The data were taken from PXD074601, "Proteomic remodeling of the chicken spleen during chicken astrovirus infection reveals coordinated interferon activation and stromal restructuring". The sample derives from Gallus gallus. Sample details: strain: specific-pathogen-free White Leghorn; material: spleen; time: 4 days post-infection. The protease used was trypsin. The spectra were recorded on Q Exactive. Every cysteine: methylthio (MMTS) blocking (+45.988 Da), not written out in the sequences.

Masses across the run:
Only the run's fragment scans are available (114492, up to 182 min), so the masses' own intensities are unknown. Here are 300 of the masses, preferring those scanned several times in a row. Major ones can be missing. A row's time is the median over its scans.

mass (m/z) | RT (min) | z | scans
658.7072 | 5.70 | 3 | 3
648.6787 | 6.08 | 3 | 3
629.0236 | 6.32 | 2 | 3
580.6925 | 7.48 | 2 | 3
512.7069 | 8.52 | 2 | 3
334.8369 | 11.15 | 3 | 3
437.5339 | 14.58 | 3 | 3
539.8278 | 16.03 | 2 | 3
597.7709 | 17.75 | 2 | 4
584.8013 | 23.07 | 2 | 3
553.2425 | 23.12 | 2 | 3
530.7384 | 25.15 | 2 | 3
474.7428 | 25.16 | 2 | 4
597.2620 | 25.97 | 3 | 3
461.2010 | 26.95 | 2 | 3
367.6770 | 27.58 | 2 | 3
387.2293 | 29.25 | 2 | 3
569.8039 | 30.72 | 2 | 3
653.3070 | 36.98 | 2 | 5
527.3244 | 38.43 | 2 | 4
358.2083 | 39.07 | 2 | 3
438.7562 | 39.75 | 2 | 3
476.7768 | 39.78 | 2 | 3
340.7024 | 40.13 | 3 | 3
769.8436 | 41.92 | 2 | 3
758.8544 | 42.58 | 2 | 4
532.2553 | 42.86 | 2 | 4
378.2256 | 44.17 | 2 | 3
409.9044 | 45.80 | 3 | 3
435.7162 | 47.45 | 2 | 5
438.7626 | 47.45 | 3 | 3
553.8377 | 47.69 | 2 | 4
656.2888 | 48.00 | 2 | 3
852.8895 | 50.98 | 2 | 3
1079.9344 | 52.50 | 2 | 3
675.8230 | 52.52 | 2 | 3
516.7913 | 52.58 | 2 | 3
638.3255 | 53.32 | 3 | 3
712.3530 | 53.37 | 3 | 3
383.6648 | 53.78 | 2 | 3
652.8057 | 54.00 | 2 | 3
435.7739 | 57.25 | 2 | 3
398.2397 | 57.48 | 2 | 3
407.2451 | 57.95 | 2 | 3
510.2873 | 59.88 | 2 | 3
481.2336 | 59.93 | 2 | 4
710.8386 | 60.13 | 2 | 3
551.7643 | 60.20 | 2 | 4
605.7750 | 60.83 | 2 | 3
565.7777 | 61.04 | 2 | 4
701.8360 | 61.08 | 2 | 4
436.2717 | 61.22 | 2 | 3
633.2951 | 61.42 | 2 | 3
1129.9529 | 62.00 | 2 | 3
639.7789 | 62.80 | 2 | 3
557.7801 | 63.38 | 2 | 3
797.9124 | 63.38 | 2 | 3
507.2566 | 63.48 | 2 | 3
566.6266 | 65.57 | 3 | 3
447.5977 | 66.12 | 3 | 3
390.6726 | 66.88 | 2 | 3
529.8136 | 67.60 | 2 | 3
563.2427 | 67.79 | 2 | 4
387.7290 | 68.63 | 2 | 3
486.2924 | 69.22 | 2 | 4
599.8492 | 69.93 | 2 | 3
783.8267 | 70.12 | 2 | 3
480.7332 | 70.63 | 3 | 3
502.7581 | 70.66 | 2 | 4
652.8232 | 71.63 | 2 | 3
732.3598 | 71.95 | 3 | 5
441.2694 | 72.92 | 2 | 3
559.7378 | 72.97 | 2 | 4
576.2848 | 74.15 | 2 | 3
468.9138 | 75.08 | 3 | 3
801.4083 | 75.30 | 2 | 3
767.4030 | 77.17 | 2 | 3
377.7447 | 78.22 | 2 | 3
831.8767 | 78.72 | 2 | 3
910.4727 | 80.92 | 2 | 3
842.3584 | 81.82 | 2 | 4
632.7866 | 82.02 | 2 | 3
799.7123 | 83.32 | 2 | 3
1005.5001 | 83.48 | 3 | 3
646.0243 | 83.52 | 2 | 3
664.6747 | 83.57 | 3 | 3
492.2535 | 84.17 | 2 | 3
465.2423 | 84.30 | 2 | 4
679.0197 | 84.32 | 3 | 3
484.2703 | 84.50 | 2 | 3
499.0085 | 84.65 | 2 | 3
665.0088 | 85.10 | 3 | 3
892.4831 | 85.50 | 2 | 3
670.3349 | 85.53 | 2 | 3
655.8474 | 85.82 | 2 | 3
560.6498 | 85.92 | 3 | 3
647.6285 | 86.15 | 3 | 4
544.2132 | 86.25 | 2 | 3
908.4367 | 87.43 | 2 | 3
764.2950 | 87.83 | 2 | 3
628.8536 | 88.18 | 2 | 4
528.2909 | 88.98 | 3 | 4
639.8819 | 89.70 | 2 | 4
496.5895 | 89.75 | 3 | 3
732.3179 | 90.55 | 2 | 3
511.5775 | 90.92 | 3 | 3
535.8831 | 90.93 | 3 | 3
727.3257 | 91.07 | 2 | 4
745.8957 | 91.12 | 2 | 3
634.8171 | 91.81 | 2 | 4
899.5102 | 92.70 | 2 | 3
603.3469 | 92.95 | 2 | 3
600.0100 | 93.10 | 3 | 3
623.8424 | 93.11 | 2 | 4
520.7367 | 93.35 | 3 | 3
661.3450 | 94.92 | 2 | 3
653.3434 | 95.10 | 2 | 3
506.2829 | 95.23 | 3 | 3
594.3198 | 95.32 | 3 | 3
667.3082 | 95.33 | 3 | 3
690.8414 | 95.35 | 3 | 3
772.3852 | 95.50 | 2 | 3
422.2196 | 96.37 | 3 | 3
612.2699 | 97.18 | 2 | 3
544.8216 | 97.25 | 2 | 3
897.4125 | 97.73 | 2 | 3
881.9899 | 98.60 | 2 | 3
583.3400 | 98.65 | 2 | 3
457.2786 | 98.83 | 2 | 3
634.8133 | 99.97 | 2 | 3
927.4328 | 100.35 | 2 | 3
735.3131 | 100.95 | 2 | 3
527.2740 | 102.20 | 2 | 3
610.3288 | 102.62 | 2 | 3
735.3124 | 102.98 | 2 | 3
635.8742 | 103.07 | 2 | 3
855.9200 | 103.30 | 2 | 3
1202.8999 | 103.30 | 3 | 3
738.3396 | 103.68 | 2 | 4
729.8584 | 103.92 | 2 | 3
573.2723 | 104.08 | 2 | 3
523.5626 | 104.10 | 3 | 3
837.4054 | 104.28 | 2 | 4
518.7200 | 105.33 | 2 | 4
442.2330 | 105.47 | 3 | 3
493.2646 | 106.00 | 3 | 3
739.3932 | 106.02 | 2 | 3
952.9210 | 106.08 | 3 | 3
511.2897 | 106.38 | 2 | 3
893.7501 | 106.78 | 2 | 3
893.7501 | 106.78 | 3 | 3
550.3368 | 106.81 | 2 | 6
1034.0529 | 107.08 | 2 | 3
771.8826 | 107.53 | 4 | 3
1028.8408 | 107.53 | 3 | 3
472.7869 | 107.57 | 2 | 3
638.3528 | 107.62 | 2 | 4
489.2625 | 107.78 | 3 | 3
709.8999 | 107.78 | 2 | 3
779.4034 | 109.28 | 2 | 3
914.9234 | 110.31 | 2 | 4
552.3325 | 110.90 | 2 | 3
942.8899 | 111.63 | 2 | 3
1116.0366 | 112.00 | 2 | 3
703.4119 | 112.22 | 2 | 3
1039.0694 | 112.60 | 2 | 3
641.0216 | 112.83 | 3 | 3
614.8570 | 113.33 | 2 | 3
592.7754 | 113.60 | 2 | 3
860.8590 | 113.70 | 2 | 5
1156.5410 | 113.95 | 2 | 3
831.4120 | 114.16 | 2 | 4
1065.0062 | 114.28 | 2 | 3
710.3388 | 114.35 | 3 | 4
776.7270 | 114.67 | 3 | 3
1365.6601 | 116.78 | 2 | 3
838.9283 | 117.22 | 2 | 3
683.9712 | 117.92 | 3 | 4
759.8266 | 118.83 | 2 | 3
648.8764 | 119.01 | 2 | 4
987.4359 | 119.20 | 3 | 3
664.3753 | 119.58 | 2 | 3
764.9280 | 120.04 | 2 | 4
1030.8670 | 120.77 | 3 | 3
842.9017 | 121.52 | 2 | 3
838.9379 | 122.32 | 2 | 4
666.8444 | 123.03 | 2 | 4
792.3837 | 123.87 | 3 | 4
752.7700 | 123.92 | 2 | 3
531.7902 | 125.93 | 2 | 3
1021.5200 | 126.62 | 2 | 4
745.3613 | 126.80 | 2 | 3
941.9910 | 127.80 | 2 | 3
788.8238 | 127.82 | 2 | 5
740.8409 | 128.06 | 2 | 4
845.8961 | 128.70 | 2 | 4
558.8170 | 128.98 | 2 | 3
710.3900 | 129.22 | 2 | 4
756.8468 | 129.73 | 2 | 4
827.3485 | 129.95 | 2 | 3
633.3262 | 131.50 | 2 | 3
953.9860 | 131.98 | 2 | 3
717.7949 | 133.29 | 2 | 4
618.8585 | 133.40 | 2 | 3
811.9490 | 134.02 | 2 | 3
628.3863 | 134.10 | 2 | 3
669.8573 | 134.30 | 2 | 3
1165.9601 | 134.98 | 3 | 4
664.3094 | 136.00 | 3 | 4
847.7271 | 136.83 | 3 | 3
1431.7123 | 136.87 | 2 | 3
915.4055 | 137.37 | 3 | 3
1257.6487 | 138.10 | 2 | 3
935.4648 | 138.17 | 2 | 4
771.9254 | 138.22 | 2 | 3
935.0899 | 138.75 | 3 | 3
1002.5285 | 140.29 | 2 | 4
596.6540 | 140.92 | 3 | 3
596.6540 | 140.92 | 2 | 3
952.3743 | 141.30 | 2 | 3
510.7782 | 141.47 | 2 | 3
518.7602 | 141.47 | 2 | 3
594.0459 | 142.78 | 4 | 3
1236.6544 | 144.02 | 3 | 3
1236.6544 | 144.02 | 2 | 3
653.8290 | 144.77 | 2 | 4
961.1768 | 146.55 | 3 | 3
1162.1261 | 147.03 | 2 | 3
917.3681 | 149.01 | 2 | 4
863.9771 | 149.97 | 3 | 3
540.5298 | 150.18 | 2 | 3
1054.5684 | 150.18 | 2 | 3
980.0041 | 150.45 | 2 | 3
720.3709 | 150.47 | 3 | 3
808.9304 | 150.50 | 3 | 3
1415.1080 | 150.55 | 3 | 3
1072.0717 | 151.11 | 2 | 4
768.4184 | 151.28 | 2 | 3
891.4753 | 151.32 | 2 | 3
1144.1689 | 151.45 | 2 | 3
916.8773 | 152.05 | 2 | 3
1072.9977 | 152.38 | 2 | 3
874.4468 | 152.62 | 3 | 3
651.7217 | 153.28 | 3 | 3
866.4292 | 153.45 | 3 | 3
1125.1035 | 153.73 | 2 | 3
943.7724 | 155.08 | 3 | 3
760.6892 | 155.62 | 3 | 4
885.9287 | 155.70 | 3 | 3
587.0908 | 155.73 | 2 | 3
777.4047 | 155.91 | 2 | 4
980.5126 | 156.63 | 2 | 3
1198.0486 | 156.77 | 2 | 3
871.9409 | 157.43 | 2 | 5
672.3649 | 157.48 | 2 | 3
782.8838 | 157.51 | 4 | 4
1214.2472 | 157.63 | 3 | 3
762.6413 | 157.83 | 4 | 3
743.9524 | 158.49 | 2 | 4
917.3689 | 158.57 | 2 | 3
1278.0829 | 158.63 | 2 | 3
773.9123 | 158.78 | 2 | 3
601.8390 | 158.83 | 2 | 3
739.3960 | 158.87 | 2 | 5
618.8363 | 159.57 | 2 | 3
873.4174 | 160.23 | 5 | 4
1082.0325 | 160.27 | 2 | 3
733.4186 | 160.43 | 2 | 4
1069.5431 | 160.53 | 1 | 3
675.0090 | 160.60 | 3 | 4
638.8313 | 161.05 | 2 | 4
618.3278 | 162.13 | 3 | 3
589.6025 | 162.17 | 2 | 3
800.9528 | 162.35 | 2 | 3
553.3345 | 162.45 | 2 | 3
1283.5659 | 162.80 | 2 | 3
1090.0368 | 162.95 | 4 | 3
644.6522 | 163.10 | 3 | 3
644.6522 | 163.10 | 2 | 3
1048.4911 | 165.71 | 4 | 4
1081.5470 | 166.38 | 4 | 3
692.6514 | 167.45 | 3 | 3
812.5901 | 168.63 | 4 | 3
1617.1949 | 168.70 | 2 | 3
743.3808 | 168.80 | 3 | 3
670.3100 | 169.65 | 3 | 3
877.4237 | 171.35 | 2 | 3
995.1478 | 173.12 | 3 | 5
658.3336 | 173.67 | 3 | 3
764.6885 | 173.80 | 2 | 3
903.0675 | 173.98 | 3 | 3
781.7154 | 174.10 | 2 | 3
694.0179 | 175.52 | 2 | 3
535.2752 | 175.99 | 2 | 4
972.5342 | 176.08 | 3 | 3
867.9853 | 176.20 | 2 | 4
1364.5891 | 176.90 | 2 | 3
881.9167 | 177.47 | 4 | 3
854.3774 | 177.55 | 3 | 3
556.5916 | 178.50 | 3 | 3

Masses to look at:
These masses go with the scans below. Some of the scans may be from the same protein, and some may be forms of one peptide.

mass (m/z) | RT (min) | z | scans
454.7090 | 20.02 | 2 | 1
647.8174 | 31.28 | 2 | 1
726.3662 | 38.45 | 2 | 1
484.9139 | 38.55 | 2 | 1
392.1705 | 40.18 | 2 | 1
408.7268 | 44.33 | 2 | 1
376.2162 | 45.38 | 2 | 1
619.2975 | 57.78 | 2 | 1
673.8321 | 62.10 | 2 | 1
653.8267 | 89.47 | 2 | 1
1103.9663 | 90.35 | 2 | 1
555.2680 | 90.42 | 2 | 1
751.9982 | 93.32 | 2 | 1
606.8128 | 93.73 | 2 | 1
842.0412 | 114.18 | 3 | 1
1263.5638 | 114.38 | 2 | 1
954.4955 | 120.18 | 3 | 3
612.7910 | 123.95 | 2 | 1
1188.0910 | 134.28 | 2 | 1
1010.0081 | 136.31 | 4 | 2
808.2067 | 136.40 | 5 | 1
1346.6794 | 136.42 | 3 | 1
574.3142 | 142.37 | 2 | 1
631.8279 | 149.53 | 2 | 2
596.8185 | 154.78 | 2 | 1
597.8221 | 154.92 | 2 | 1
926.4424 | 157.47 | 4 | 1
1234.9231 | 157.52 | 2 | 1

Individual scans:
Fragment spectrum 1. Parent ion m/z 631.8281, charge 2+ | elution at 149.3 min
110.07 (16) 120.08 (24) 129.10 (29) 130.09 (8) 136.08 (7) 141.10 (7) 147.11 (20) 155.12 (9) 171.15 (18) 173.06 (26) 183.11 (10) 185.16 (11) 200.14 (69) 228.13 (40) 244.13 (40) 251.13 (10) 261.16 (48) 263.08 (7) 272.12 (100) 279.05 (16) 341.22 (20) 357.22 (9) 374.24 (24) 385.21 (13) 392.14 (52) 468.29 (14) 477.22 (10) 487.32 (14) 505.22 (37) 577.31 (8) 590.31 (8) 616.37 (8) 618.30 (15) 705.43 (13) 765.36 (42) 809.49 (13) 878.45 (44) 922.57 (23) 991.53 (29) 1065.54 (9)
Identified fragments:
mz,ion
147.11,y1
261.16,y2
374.24,y3
487.32,y4
616.37,y5
765.36,y6
878.45,y7
991.53,y8
272.12,b3
385.21,b4
129.10,y1-H2O
130.09,y1-NH3
357.22,y3-NH3
244.13,a3
279.05,internal-CE
505.22,internal-ILCE
Suggested sequence: DGVILCELINK, confident, 99%
Likely co-fragmented peptide: NLLLEVLHLAK, 2+, precursor 631.90. Ions: b2 228.13, b3 341.22, y4 468.29, y7 809.49, y8 922.57

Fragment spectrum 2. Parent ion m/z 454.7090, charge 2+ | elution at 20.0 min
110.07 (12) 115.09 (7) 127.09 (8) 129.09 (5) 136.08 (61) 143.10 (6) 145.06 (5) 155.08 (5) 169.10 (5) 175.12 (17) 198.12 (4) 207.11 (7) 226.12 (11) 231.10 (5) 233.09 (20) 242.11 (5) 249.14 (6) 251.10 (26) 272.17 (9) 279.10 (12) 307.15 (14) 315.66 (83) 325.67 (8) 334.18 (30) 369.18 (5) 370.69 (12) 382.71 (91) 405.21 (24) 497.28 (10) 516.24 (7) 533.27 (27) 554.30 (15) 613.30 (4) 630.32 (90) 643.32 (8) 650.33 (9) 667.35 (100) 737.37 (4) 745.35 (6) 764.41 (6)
Identified fragments:
mz,ion
175.12,y1
405.21,y3
533.27,y4
630.32,y5
315.66,y5(2+)
745.35,y6
279.10,b2
516.24,y4-NH3
613.30,y5-NH3
307.15,y5-NH3(2+)
251.10,a2
198.12,internal-PQ-CO
226.12,internal-PQ
231.10,internal-TE
136.08,imm. Y
Suggested sequence: YDPQTER, confident, 99%

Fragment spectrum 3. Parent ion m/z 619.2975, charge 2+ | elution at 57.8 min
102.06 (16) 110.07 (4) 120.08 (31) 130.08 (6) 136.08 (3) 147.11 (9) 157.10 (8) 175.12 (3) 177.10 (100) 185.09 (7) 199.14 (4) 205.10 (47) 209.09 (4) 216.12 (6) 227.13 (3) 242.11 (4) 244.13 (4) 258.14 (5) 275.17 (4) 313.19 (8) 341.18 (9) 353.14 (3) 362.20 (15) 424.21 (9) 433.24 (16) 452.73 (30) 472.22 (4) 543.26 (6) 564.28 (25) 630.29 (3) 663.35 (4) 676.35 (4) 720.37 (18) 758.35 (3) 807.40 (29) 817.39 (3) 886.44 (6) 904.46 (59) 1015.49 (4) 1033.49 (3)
Identified fragments:
mz,ion
147.11,y1
275.17,y2
362.20,y3
433.24,y4
564.28,y5
663.35,y6
720.37,y7
807.40,y8
904.46,y9
452.73,y9(2+)
1033.49,y10
205.10,b2
258.14,y2-NH3
886.44,y9-H2O
1015.49,y10-H2O
177.10,a2
157.10,internal-GV
185.09,internal-PS
242.11,internal-PSG
341.18,internal-PSGV
472.22,internal-PSGVM
543.26,internal-PSGVMA
102.06,imm. E
120.08,imm. F
Suggested sequence: GFEPSGVMASQK, confident, 99%

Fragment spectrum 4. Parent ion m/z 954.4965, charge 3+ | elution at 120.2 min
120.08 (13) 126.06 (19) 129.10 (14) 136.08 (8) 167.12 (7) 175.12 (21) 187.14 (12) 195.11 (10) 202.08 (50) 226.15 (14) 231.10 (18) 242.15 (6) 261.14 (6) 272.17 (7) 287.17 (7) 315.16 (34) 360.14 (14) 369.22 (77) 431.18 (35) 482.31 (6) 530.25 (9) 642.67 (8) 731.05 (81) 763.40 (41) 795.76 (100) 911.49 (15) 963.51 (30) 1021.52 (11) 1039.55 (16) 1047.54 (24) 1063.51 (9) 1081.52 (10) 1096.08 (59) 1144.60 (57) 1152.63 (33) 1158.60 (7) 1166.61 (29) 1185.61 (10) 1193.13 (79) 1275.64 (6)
Identified fragments:
mz,ion
175.12,y1
272.17,y2
369.22,y3
482.31,y4
911.49,y8
1039.55,y9
1152.63,y10
1166.61,y21(2+)
231.10,b2
360.14,b3
431.18,b4
530.25,b5
315.16,internal-NTV
Suggested sequence: TEEAVPSPKPEVMNTVLQNSDLLPPR, fairly confident, 90%

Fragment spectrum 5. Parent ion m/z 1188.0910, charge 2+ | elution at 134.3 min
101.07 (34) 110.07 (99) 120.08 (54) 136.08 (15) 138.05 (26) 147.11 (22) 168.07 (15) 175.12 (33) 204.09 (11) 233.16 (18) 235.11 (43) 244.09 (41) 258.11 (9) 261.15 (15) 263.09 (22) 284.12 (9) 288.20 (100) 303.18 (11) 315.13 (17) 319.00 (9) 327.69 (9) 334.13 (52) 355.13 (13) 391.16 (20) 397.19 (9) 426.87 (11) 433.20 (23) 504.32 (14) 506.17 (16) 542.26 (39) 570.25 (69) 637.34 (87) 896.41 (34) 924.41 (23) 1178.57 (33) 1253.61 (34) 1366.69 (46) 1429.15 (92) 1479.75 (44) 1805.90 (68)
Identified fragments:
mz,ion
147.11,y1
504.32,y4
263.09,b2
334.13,b3
433.20,b4
570.25,b5
896.41,b8
1253.61,b11
1366.69,b12
542.26,a5
101.07,imm. Q
110.07,imm. H
120.08,imm. F
Suggested sequence: CIAVHPTQPFILTSSDDMLIK, fairly confident, 90%

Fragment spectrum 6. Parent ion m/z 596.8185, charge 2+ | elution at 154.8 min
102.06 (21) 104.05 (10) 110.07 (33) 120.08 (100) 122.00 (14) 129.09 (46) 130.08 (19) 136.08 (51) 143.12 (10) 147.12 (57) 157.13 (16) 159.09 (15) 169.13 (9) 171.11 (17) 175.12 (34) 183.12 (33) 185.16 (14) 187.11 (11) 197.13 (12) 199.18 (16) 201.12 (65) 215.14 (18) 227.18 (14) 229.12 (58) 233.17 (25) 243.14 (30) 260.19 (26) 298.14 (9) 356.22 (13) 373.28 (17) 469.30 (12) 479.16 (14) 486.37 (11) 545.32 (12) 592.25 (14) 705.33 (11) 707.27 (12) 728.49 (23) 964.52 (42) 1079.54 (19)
Identified fragments:
mz,ion
260.19,y2
373.28,y3
486.37,y4
728.49,y6
964.52,y8
1079.54,y9
229.12,b2
707.27,b6
130.08,y1-NH3
298.14,b3-H2O
201.12,a2
356.22,internal-LEL
469.30,internal-LELL
479.16,internal-SCLE
102.06,imm. E
Suggested sequence: LDSCLELLIK, confident, 99%

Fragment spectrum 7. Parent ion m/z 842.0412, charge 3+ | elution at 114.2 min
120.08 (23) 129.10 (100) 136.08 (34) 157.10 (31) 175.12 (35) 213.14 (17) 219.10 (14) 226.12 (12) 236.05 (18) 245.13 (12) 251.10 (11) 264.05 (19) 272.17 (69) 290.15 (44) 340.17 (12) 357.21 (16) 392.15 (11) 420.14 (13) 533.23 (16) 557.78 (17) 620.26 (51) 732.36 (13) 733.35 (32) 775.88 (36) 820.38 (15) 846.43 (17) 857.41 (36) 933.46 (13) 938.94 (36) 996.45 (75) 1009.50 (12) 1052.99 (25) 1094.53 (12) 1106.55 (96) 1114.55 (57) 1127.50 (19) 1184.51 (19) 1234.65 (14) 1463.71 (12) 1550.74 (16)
Identified fragments:
mz,ion
175.12,y1
290.15,y2
620.26,y6
733.35,y7
846.43,y8
1009.50,y9
1106.55,y10
1234.65,y11
1463.71,y14
732.36,y14(2+)
1550.74,y15
775.88,y15(2+)
857.41,y16(2+)
938.94,y17(2+)
1052.99,y19(2+)
1127.50,y20(2+)
1184.51,y21(2+)
157.10,b2
420.14,b4
996.45,b18(2+)
129.10,a2
236.05,internal-NC-CO
251.10,internal-YS
264.05,internal-NC
136.08,imm. Y
Suggested sequence: GVNCIDYYSGGDKPYLISGADDR, confident, 99%

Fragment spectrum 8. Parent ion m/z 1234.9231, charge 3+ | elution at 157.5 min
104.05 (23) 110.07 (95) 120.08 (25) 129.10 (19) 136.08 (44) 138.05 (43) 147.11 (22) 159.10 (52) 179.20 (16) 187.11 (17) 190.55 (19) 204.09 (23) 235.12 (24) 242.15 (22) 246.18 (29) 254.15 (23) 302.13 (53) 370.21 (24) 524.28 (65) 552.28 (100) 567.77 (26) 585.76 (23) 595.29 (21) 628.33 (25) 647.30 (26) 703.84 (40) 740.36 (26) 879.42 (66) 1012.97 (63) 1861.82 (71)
Identified fragments:
mz,ion
147.11,y1
246.18,y2
628.33,y10(2+)
1012.97,y17(2+)
187.11,b2
302.13,b3
552.28,b5
879.42,b8
647.30,b11(2+)
703.84,b12(2+)
129.10,y1-H2O
524.28,a5
235.12,internal-HP
104.05,imm. M
110.07,imm. H
136.08,imm. Y
Suggested sequence: SVDLHPTEPWMLASLYN[+0.9840]GSVCVWNHETQTLVK picked at isotope +1, leaning, 65%; alternatively SVDLHPTEPWMLASLYNGSVCVWNHETQTLVK picked at isotope +2, doubtful, 15%; alternatively SVDLHPTEPWMLASLYNGSVCVWN[+0.9840]HETQTLVK picked at isotope +1, doubtful, 10%
A deamidated peptide is hard to tell from a heavier isotope of the unmodified one.

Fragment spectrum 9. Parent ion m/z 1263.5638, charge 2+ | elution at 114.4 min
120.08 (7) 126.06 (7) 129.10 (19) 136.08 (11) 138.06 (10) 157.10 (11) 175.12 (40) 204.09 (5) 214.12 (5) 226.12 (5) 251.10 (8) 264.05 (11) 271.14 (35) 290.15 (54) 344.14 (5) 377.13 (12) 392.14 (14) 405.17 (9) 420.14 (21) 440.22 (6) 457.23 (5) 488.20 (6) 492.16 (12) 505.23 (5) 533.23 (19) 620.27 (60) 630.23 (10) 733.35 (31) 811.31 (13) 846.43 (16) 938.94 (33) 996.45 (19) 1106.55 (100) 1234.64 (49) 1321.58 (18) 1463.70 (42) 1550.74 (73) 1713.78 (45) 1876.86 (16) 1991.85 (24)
Identified fragments:
mz,ion
175.12,y1
290.15,y2
405.17,y3
620.27,y6
733.35,y7
846.43,y8
1106.55,y10
1234.64,y11
1463.70,y14
1550.74,y15
1713.78,y16
1876.86,y17
938.94,y17(2+)
157.10,b2
271.14,b3
420.14,b4
533.23,b5
811.31,b7
996.45,b18(2+)
630.23,b6-H2O
129.10,a2
392.14,a4
505.23,a5
214.12,internal-VN
251.10,internal-YS
264.05,internal-NC
377.13,internal-NCI
492.16,internal-NCID
136.08,imm. Y
Suggested sequence: GVNCIDYYSGGDKPYLISGADDR picked at isotope +2, confident, 99%

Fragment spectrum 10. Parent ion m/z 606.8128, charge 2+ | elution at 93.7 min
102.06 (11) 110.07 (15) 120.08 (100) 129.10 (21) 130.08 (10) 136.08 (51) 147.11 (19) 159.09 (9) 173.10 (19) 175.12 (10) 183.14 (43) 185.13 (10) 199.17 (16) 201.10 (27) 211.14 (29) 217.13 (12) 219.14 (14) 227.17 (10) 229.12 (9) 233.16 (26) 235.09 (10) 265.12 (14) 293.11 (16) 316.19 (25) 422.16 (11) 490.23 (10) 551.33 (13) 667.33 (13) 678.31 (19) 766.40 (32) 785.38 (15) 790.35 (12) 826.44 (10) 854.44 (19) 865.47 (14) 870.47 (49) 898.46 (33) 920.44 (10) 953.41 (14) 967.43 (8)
Identified fragments:
mz,ion
147.11,y1
667.33,y5
766.40,y6
865.47,y7
967.43,b8
130.08,y1-NH3
102.06,a1
422.16,internal-EEY
120.08,imm. F
136.08,imm. Y
Suggested sequence: EAFVVEEYVK, confident, 99%

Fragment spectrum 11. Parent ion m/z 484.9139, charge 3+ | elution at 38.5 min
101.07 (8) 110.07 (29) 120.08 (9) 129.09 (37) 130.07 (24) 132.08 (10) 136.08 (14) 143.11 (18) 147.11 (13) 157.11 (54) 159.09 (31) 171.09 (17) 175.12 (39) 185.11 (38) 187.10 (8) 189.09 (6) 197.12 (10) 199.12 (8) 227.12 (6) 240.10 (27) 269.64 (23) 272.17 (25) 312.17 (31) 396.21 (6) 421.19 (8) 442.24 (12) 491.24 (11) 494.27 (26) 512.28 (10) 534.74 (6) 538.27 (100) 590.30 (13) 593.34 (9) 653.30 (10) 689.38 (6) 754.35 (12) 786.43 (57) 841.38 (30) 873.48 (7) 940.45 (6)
Identified fragments:
mz,ion
175.12,y1
312.17,y2
538.27,y4
269.64,y4(2+)
653.30,y5
754.35,y6
841.38,y7
421.19,y7(2+)
940.45,y8
512.28,b5
494.27,b5-H2O
593.34,b6-H2O
101.07,a1
189.09,internal-ST
110.07,imm. H
Suggested sequence: QQALAVSTDPEHR picked at isotope +1, confident, 99%

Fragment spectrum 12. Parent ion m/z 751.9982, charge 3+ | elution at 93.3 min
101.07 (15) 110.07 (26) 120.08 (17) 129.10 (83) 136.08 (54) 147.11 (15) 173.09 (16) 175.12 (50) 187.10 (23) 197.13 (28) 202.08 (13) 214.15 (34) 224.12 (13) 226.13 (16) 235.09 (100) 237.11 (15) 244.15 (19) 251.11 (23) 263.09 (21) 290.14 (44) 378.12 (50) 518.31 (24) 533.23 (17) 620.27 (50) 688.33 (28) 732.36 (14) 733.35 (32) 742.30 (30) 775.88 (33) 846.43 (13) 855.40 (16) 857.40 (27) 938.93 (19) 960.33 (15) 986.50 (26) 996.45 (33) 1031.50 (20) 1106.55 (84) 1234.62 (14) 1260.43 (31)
Compared with scan 7, this peptide measures about 270.13 Da lighter. Shared peaks include scan 7's y6, y7, y8, y10, y14(2+), y15(2+), y16(2+) and y17(2+).
Identified fragments:
mz,ion
175.12,y1
290.14,y2
533.23,y5
620.27,y6
733.35,y7
846.43,y8
1106.55,y10
732.36,y14(2+)
775.88,y15(2+)
857.40,y16(2+)
938.93,y17(2+)
996.45,y18(2+)
263.09,b2
378.12,b3
235.09,a2
202.08,internal-SGG
136.08,imm. Y
Suggested sequence: CIDYYSGGDKPYLISGADDR, confident, 99%

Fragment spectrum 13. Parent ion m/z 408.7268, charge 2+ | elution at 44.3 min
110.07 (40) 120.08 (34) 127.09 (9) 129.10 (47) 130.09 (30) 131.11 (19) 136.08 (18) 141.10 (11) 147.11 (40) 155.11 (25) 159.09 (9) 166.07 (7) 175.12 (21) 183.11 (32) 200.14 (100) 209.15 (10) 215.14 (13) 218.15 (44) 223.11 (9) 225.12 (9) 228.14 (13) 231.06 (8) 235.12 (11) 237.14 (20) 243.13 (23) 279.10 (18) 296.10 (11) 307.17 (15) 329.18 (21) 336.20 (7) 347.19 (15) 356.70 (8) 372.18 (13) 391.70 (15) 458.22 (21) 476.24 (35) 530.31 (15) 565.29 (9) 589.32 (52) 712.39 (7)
Identified fragments:
mz,ion
147.11,y1
218.15,y2
347.19,y3
476.24,y4
589.32,y5
228.14,b2
129.10,y1-H2O
130.09,y1-NH3
329.18,y3-H2O
458.22,y4-H2O
200.14,a2
243.13,internal-LE
372.18,internal-LEE
Suggested sequence: NLLEEAK, confident, 99%

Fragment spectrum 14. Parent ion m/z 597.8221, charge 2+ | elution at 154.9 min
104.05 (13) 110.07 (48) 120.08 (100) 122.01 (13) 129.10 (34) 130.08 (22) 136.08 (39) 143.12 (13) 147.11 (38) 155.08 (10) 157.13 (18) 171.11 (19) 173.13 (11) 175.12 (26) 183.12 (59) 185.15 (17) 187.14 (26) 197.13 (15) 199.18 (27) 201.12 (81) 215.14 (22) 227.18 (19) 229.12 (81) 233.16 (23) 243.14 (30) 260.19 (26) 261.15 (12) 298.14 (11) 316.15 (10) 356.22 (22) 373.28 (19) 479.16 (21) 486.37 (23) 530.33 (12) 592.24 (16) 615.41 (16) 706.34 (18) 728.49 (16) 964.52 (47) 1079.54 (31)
Identified fragments:
mz,ion
147.11,y1
260.19,y2
373.28,y3
486.37,y4
615.41,y5
728.49,y6
964.52,y8
1079.54,y9
229.12,b2
316.15,b3
129.10,y1-H2O
130.08,y1-NH3
298.14,b3-H2O
201.12,a2
356.22,internal-LEL
479.16,internal-SCLE
Suggested sequence: LDSCLELLIK picked at isotope +2, confident, 99%

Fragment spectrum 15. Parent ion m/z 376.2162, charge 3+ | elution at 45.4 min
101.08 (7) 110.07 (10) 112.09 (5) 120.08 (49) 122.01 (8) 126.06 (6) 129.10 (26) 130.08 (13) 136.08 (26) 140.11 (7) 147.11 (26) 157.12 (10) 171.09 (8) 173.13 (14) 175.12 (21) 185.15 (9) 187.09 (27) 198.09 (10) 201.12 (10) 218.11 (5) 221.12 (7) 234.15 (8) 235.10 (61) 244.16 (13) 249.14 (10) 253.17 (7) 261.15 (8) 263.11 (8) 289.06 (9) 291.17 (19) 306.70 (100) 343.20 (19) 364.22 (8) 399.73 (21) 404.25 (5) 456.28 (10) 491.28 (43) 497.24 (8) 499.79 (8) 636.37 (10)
Identified fragments:
mz,ion
175.12,y1
306.70,y5(2+)
364.22,y6(2+)
399.73,y7(2+)
456.28,y8(2+)
499.79,y9(2+)
497.24,b5-H2O
112.09,imm. R-NH3
Suggested sequence: QSLADLRPAR, confident, 99%

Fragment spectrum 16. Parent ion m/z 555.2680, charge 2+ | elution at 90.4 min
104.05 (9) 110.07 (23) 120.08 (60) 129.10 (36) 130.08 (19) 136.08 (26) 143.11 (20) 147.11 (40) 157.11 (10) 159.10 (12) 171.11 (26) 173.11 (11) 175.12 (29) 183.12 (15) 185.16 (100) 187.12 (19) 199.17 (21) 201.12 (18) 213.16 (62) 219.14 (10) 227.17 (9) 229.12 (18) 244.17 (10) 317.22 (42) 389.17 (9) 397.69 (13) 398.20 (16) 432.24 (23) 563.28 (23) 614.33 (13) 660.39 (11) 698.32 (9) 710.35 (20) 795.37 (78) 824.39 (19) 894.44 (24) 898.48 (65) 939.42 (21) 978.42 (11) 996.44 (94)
Identified fragments:
mz,ion
147.11,y1
317.22,y3
432.24,y4
563.28,y5
710.35,y6
824.39,y7
939.42,y8
996.44,y9
171.11,b2
978.42,y9-H2O
104.05,imm. M
120.08,imm. F
Suggested sequence: IGDNFMDGLK, confident, 99%

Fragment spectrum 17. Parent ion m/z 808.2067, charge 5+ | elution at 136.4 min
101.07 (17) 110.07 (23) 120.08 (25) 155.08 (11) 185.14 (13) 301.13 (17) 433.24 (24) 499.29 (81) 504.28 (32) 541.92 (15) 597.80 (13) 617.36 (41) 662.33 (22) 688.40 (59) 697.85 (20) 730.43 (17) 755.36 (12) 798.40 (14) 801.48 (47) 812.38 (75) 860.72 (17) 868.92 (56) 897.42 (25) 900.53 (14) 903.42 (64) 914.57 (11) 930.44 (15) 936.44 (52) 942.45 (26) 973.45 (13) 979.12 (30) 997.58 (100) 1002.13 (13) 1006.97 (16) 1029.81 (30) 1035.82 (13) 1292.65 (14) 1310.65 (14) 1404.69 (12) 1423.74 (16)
Identified fragments:
mz,ion
433.24,y4
504.28,y5
617.36,y6
688.40,y7
801.48,y8
914.57,y9
301.13,b2
597.80,b10(2+)
662.33,b11(2+)
697.85,b12(2+)
812.38,b14(2+)
541.92,b14(3+)
868.92,b15(2+)
942.45,b16(2+)
1006.97,b17(2+)
903.42,b23(3+)
936.44,b24(3+)
979.12,b25(3+)
101.07,imm. Q
110.07,imm. H
120.08,imm. F
Suggested sequence: HYGVKPHDIFEANDLFENTNHTQVQSTLIALASQAK, confident, 99%
Likely co-fragmented peptide: IDSILVTHAGTDSLPGINSLLQR, 3+, precursor 807.44. Ions: y6 730.43, y8 900.53, y9 997.58, b13 1310.65, b14 1423.74

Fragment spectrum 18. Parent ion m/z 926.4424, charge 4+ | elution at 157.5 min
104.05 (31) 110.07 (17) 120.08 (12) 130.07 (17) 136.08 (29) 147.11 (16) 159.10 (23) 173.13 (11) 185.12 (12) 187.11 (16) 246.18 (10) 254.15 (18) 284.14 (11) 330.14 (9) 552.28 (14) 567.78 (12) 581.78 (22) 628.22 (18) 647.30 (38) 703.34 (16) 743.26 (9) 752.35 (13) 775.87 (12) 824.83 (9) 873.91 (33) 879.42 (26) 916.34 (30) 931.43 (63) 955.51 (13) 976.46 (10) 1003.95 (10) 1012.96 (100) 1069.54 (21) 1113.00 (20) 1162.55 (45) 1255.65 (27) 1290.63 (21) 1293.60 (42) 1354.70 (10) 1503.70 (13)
Identified fragments:
mz,ion
147.11,y1
246.18,y2
955.51,y8
1255.65,y10
1354.70,y11
1503.70,y12
752.35,y12(2+)
873.91,y15(2+)
931.43,y16(2+)
1012.96,y17(2+)
1113.00,y19(2+)
552.28,b5
879.42,b8
976.46,b9
1162.55,b10
581.78,b10(2+)
1293.60,b11
647.30,b11(2+)
1003.95,y17-H2O(2+)
284.14,internal-PW
104.05,imm. M
110.07,imm. H
136.08,imm. Y
Suggested sequence: SVDLHPTEPWMLASLYN[+0.9840]GSVCVWNHETQTLVK picked at isotope +1, fairly confident, 90%

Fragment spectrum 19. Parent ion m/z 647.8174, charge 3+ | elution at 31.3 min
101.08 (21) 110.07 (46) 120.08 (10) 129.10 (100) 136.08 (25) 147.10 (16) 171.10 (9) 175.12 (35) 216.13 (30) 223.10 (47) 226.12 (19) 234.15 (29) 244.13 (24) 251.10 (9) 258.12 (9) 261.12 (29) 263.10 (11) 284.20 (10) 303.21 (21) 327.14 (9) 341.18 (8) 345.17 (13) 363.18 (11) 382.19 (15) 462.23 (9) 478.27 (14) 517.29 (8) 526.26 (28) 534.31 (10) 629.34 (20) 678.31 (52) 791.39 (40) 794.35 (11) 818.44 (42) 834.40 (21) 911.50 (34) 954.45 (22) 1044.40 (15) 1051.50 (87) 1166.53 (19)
Identified fragments: none made
Suggested sequence: unidentified
Part of the spectrum fits: KDPYISEEASR, 2+, precursor 647.82. Ions: b3 341.18, y4 462.23, y6 678.31, y7 791.39, y8 954.45, y9 1051.50, y10 1166.53

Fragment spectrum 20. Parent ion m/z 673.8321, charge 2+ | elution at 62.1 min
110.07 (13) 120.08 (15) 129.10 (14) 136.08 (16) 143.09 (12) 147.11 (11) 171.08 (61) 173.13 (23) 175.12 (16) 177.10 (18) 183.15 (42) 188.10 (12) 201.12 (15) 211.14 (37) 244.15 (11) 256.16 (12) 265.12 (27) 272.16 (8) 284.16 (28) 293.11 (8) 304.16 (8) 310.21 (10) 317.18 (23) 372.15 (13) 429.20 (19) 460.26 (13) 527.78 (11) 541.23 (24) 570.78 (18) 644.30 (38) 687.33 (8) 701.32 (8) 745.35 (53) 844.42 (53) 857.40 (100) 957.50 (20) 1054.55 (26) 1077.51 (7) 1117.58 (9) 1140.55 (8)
Identified fragments:
mz,ion
175.12,y1
304.16,y2
644.30,y5
745.35,y6
844.42,y7
957.50,y8
1054.55,y9
527.78,y9(2+)
293.11,b2
372.15,b3-H2O
265.12,a2
310.21,internal-PLV
136.08,imm. Y
Suggested sequence: EYPLVTPNEER, confident, 99%

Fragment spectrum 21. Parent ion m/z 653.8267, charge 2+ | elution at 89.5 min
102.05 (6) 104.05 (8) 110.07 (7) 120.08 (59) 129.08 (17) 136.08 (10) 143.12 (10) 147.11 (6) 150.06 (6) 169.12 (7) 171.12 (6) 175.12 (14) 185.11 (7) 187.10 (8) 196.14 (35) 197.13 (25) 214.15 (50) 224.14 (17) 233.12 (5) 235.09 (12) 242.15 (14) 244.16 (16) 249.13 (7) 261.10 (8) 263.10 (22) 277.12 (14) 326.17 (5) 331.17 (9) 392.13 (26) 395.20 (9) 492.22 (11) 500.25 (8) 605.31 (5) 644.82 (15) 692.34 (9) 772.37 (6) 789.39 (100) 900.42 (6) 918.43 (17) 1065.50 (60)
Identified fragments:
mz,ion
175.12,y1
492.22,y4
605.31,y5
692.34,y6
789.39,y7
395.20,y7(2+)
918.43,y8
1065.50,y9
242.15,b2
772.37,y7-NH3
900.42,y8-H2O
224.14,b2-H2O
500.25,b4-H2O
214.15,a2
644.82,prec-H2O(2+)
277.12,internal-FE
102.05,imm. E
104.05,imm. M
120.08,imm. F
Suggested sequence: QIFEPSLGMER, confident, 99%

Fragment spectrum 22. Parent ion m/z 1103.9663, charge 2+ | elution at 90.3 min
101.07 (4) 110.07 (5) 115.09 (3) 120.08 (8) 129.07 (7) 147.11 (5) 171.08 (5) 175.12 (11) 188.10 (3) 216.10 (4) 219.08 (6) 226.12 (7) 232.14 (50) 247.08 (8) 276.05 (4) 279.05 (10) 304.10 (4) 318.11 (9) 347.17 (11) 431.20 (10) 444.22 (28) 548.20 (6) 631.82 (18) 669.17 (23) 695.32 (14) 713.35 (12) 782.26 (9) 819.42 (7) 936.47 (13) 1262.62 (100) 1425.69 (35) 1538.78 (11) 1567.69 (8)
Identified fragments:
mz,ion
175.12,y1
232.14,y2
347.17,y3
444.22,y4
695.32,y6
936.47,y8
1262.62,y11
631.82,y11(2+)
1425.69,y12
713.35,y12(2+)
1538.78,y13
247.08,b2
304.10,b3
669.17,b6
782.26,b7
219.08,a2
226.12,internal-PQ
279.05,internal-CE
101.07,imm. Q
110.07,imm. H
Suggested sequence: DMGSCEIYPQTIQHNPN[+0.9840]GR, confident, 99%

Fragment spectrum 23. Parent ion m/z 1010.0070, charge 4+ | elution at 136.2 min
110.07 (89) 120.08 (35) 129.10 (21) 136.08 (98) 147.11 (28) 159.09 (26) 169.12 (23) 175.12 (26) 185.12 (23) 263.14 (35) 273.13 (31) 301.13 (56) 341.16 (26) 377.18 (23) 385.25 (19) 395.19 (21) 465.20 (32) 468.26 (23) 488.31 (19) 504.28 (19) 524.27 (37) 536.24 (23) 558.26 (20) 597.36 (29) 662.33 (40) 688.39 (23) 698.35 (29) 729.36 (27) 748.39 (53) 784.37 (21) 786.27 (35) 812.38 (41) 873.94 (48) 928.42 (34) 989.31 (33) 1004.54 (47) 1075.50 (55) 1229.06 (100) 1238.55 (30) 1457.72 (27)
The same neutral mass as scan 17, in a different charge state and at about the same time. The peaks in common include that scan's b2, b11(2+), b14(2+), y5 and y7.
Identified fragments:
mz,ion
147.11,y1
504.28,y5
688.39,y7
301.13,b2
524.27,b9(2+)
662.33,b11(2+)
812.38,b14(2+)
129.10,y1-H2O
273.13,a2
110.07,imm. H
120.08,imm. F
136.08,imm. Y
Suggested sequence: HYGVKPHDIFEANDLFENTNHTQVQSTLIALASQAK, tentative, 60%

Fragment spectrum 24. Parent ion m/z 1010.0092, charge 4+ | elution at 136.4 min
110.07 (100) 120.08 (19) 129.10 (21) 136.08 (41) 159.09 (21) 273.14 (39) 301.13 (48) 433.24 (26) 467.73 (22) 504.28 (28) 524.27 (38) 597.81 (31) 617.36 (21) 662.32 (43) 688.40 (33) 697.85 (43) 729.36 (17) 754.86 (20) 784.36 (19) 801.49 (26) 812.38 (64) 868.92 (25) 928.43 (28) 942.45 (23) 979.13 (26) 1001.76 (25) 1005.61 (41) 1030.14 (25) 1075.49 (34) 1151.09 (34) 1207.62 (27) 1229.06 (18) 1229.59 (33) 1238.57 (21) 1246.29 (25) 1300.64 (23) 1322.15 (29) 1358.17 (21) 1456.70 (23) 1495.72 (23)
The same neutral mass as scan 17, at another charge and at about the same time. Shared peaks include scan 17's b15(2+), b16(2+), b25(3+), y4, y5, y6, y7 and y8.
Identified fragments:
mz,ion
433.24,y4
504.28,y5
617.36,y6
688.40,y7
801.49,y8
1151.09,y21(2+)
1207.62,y22(2+)
1322.15,y24(2+)
1495.72,y27(2+)
1246.29,y34(3+)
1300.64,y35(3+)
301.13,b2
467.73,b8(2+)
524.27,b9(2+)
597.81,b10(2+)
662.32,b11(2+)
697.85,b12(2+)
754.86,b13(2+)
812.38,b14(2+)
868.92,b15(2+)
942.45,b16(2+)
979.13,b25(3+)
129.10,y1-H2O
273.14,a2
110.07,imm. H
120.08,imm. F
136.08,imm. Y
Suggested sequence: HYGVKPHDIFEANDLFENTNHTQVQSTLIALASQAK, fairly confident, 90%

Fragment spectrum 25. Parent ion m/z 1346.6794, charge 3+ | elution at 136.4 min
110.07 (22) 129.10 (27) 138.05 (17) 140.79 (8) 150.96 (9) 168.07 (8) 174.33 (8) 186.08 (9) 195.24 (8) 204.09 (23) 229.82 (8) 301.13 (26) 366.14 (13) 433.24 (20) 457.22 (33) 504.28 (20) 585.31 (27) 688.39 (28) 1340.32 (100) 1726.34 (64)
Identified fragments:
mz,ion
433.24,y4
504.28,y5
688.39,y7
301.13,b2
457.22,b4
585.31,b5
129.10,y1-H2O
110.07,imm. H
Suggested sequence: HYGVKPHDIFEANDLFENTNHTQVQSTLIALASQAK picked at isotope +1, tentative, 55%

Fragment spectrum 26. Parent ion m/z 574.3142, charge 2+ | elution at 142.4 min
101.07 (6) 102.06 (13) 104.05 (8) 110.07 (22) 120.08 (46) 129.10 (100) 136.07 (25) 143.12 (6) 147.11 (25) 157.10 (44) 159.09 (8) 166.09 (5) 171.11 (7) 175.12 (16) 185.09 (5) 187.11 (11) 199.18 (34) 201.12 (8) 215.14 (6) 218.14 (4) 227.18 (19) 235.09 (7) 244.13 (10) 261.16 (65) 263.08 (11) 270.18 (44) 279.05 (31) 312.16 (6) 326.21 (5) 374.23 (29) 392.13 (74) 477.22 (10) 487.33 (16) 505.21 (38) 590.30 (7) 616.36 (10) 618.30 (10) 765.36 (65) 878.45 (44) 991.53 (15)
Relative to scan 1, this peptide measures about 115.03 Da lighter. Shared peaks include that scan's y1, y2, y4, y5, y6, y7 and y8. Moved by the same mass: that scan's b4 to 270.18 (b3 here).
Identified fragments:
mz,ion
147.11,y1
261.16,y2
487.33,y4
616.36,y5
765.36,y6
878.45,y7
991.53,y8
270.18,b3
244.13,y2-NH3
129.10,a2
199.18,internal-IL-CO
227.18,internal-IL
279.05,internal-CE
392.13,internal-LCE
505.21,internal-ILCE
102.06,imm. E
Suggested sequence: GVILCELINK, confident, 99%

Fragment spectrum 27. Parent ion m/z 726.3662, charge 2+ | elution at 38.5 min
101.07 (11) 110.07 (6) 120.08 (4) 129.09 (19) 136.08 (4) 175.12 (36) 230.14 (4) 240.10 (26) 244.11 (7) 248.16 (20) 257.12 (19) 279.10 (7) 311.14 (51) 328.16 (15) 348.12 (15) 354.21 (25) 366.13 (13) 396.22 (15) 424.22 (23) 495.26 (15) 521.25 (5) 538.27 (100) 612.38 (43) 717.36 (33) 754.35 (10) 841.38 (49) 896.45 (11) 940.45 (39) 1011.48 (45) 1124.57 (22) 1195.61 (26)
Identified fragments:
mz,ion
175.12,y1
538.27,y4
754.35,y6
841.38,y7
940.45,y8
1011.48,y9
1124.57,y10
1195.61,y11
257.12,b2
328.16,b3
521.25,y4-NH3
240.10,b2-NH3
311.14,b3-NH3
424.22,b4-NH3
495.26,b5-NH3
896.45,b9-H2O
101.07,a1
717.36,prec-H2O(2+)
110.07,imm. H
Suggested sequence: QQALAVSTDPEHR, confident, 99%

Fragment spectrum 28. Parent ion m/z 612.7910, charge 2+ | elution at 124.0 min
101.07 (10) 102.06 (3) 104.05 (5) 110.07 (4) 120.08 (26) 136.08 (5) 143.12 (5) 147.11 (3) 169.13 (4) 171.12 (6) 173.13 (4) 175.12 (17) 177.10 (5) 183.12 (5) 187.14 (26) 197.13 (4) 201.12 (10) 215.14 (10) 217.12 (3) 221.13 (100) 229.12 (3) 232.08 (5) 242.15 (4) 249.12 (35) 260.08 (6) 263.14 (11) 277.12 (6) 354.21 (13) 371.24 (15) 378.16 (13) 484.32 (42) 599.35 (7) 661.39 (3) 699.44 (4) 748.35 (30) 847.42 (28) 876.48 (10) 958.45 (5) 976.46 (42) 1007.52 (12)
Identified fragments:
mz,ion
175.12,y1
371.24,y3
484.32,y4
599.35,y5
748.35,y6
847.42,y7
976.46,y8
249.12,b2
378.16,b3
354.21,y3-NH3
958.45,y8-H2O
221.13,a2
197.13,internal-PV
201.12,internal-EV-CO
229.12,internal-EV
277.12,internal-FE
102.06,imm. E
120.08,imm. F
Suggested sequence: TFEVCDLPVR, confident, 99%

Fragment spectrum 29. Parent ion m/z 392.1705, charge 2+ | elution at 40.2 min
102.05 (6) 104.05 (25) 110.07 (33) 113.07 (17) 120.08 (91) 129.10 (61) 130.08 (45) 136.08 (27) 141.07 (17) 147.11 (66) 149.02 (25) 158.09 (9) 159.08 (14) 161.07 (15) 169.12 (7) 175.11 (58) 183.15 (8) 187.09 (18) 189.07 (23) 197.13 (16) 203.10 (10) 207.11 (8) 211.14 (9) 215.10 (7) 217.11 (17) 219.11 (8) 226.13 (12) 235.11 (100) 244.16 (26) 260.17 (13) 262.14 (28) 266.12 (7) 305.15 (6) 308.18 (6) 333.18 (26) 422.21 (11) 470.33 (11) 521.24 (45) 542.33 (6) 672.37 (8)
Identified fragments:
mz,ion
147.11,y1
262.14,y2
333.18,y3
521.24,y5
235.11,a2
104.05,imm. M
120.08,imm. F
Suggested sequence: DFGMADK, fairly confident, 95%

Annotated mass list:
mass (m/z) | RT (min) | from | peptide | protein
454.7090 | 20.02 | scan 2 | YDPQTER | CNN1
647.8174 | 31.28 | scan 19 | unknown | -
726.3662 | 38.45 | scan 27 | QQALAVSTDPEHR | COPB2
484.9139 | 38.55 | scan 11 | QQALAVSTDPEHR picked at isotope +1 | COPB2
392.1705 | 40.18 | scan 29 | DFGMADK | COPB2
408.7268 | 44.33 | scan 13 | NLLEEAK | COPB2
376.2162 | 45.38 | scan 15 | QSLADLRPAR | COPB2
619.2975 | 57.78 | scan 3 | GFEPSGVMASQK | COPB2
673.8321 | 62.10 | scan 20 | EYPLVTPNEER | COPB2
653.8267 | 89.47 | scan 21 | QIFEPSLGMER | CNN1
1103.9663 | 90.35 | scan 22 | DMGSCEIYPQTIQHNPN[+0.9840]GR | COPB2
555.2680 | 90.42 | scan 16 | IGDNFMDGLK | CNN1
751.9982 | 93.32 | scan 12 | CIDYYSGGDKPYLISGADDR | COPB2
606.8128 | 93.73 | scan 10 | EAFVVEEYVK | COPB2
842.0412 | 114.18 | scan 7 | GVNCIDYYSGGDKPYLISGADDR | COPB2
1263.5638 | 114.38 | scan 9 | GVNCIDYYSGGDKPYLISGADDR picked at isotope +2 | COPB2
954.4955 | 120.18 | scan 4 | TEEAVPSPKPEVMNTVLQNSDLLPPR | COPB2
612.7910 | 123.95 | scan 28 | TFEVCDLPVR | COPB2
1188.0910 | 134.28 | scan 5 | CIAVHPTQPFILTSSDDMLIK | COPB2
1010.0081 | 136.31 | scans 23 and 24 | HYGVKPHDIFEANDLFENTNHTQVQSTLIALASQAK | CNN1
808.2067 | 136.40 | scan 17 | HYGVKPHDIFEANDLFENTNHTQVQSTLIALASQAK | CNN1
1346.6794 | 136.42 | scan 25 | HYGVKPHDIFEANDLFENTNHTQVQSTLIALASQAK picked at isotope +1 (uncertain) | CNN1, if the peptide is right
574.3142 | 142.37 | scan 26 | GVILCELINK | CNN1
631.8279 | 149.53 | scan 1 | DGVILCELINK | CNN1
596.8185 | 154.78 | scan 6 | LDSCLELLIK | COPB2
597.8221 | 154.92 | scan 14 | LDSCLELLIK picked at isotope +2 | COPB2
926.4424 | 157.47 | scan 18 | SVDLHPTEPWMLASLYN[+0.9840]GSVCVWNHETQTLVK picked at isotope +1 | COPB2
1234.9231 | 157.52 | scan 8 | SVDLHPTEPWMLASLYN[+0.9840]GSVCVWNHETQTLVK picked at isotope +1 (uncertain) | COPB2

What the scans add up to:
- Scans 1, 2, 16, 17, 21, 24 and 26: 6 peptides of Calponin-1 (CNN1, P26932). These scans cover residues 26-32, 46-66, 97-132 and 227-237 of its 292 residues. Scans 23 and 25 may belong here too.
- Scans 3, 4, 5, 6, 7, 8, 9, 10, 11, 12, 13, 14, 15, 18, 20, 22, 27, 28 and 29: 15 peptides of Coatomer subunit beta' (COPB2, A0A8V1A960). These scans cover residues 32-73, 116-136, 199-221, 359-377, 614-620, 644-656, 750-759, 815-864 and 866-891 of its 925 residues.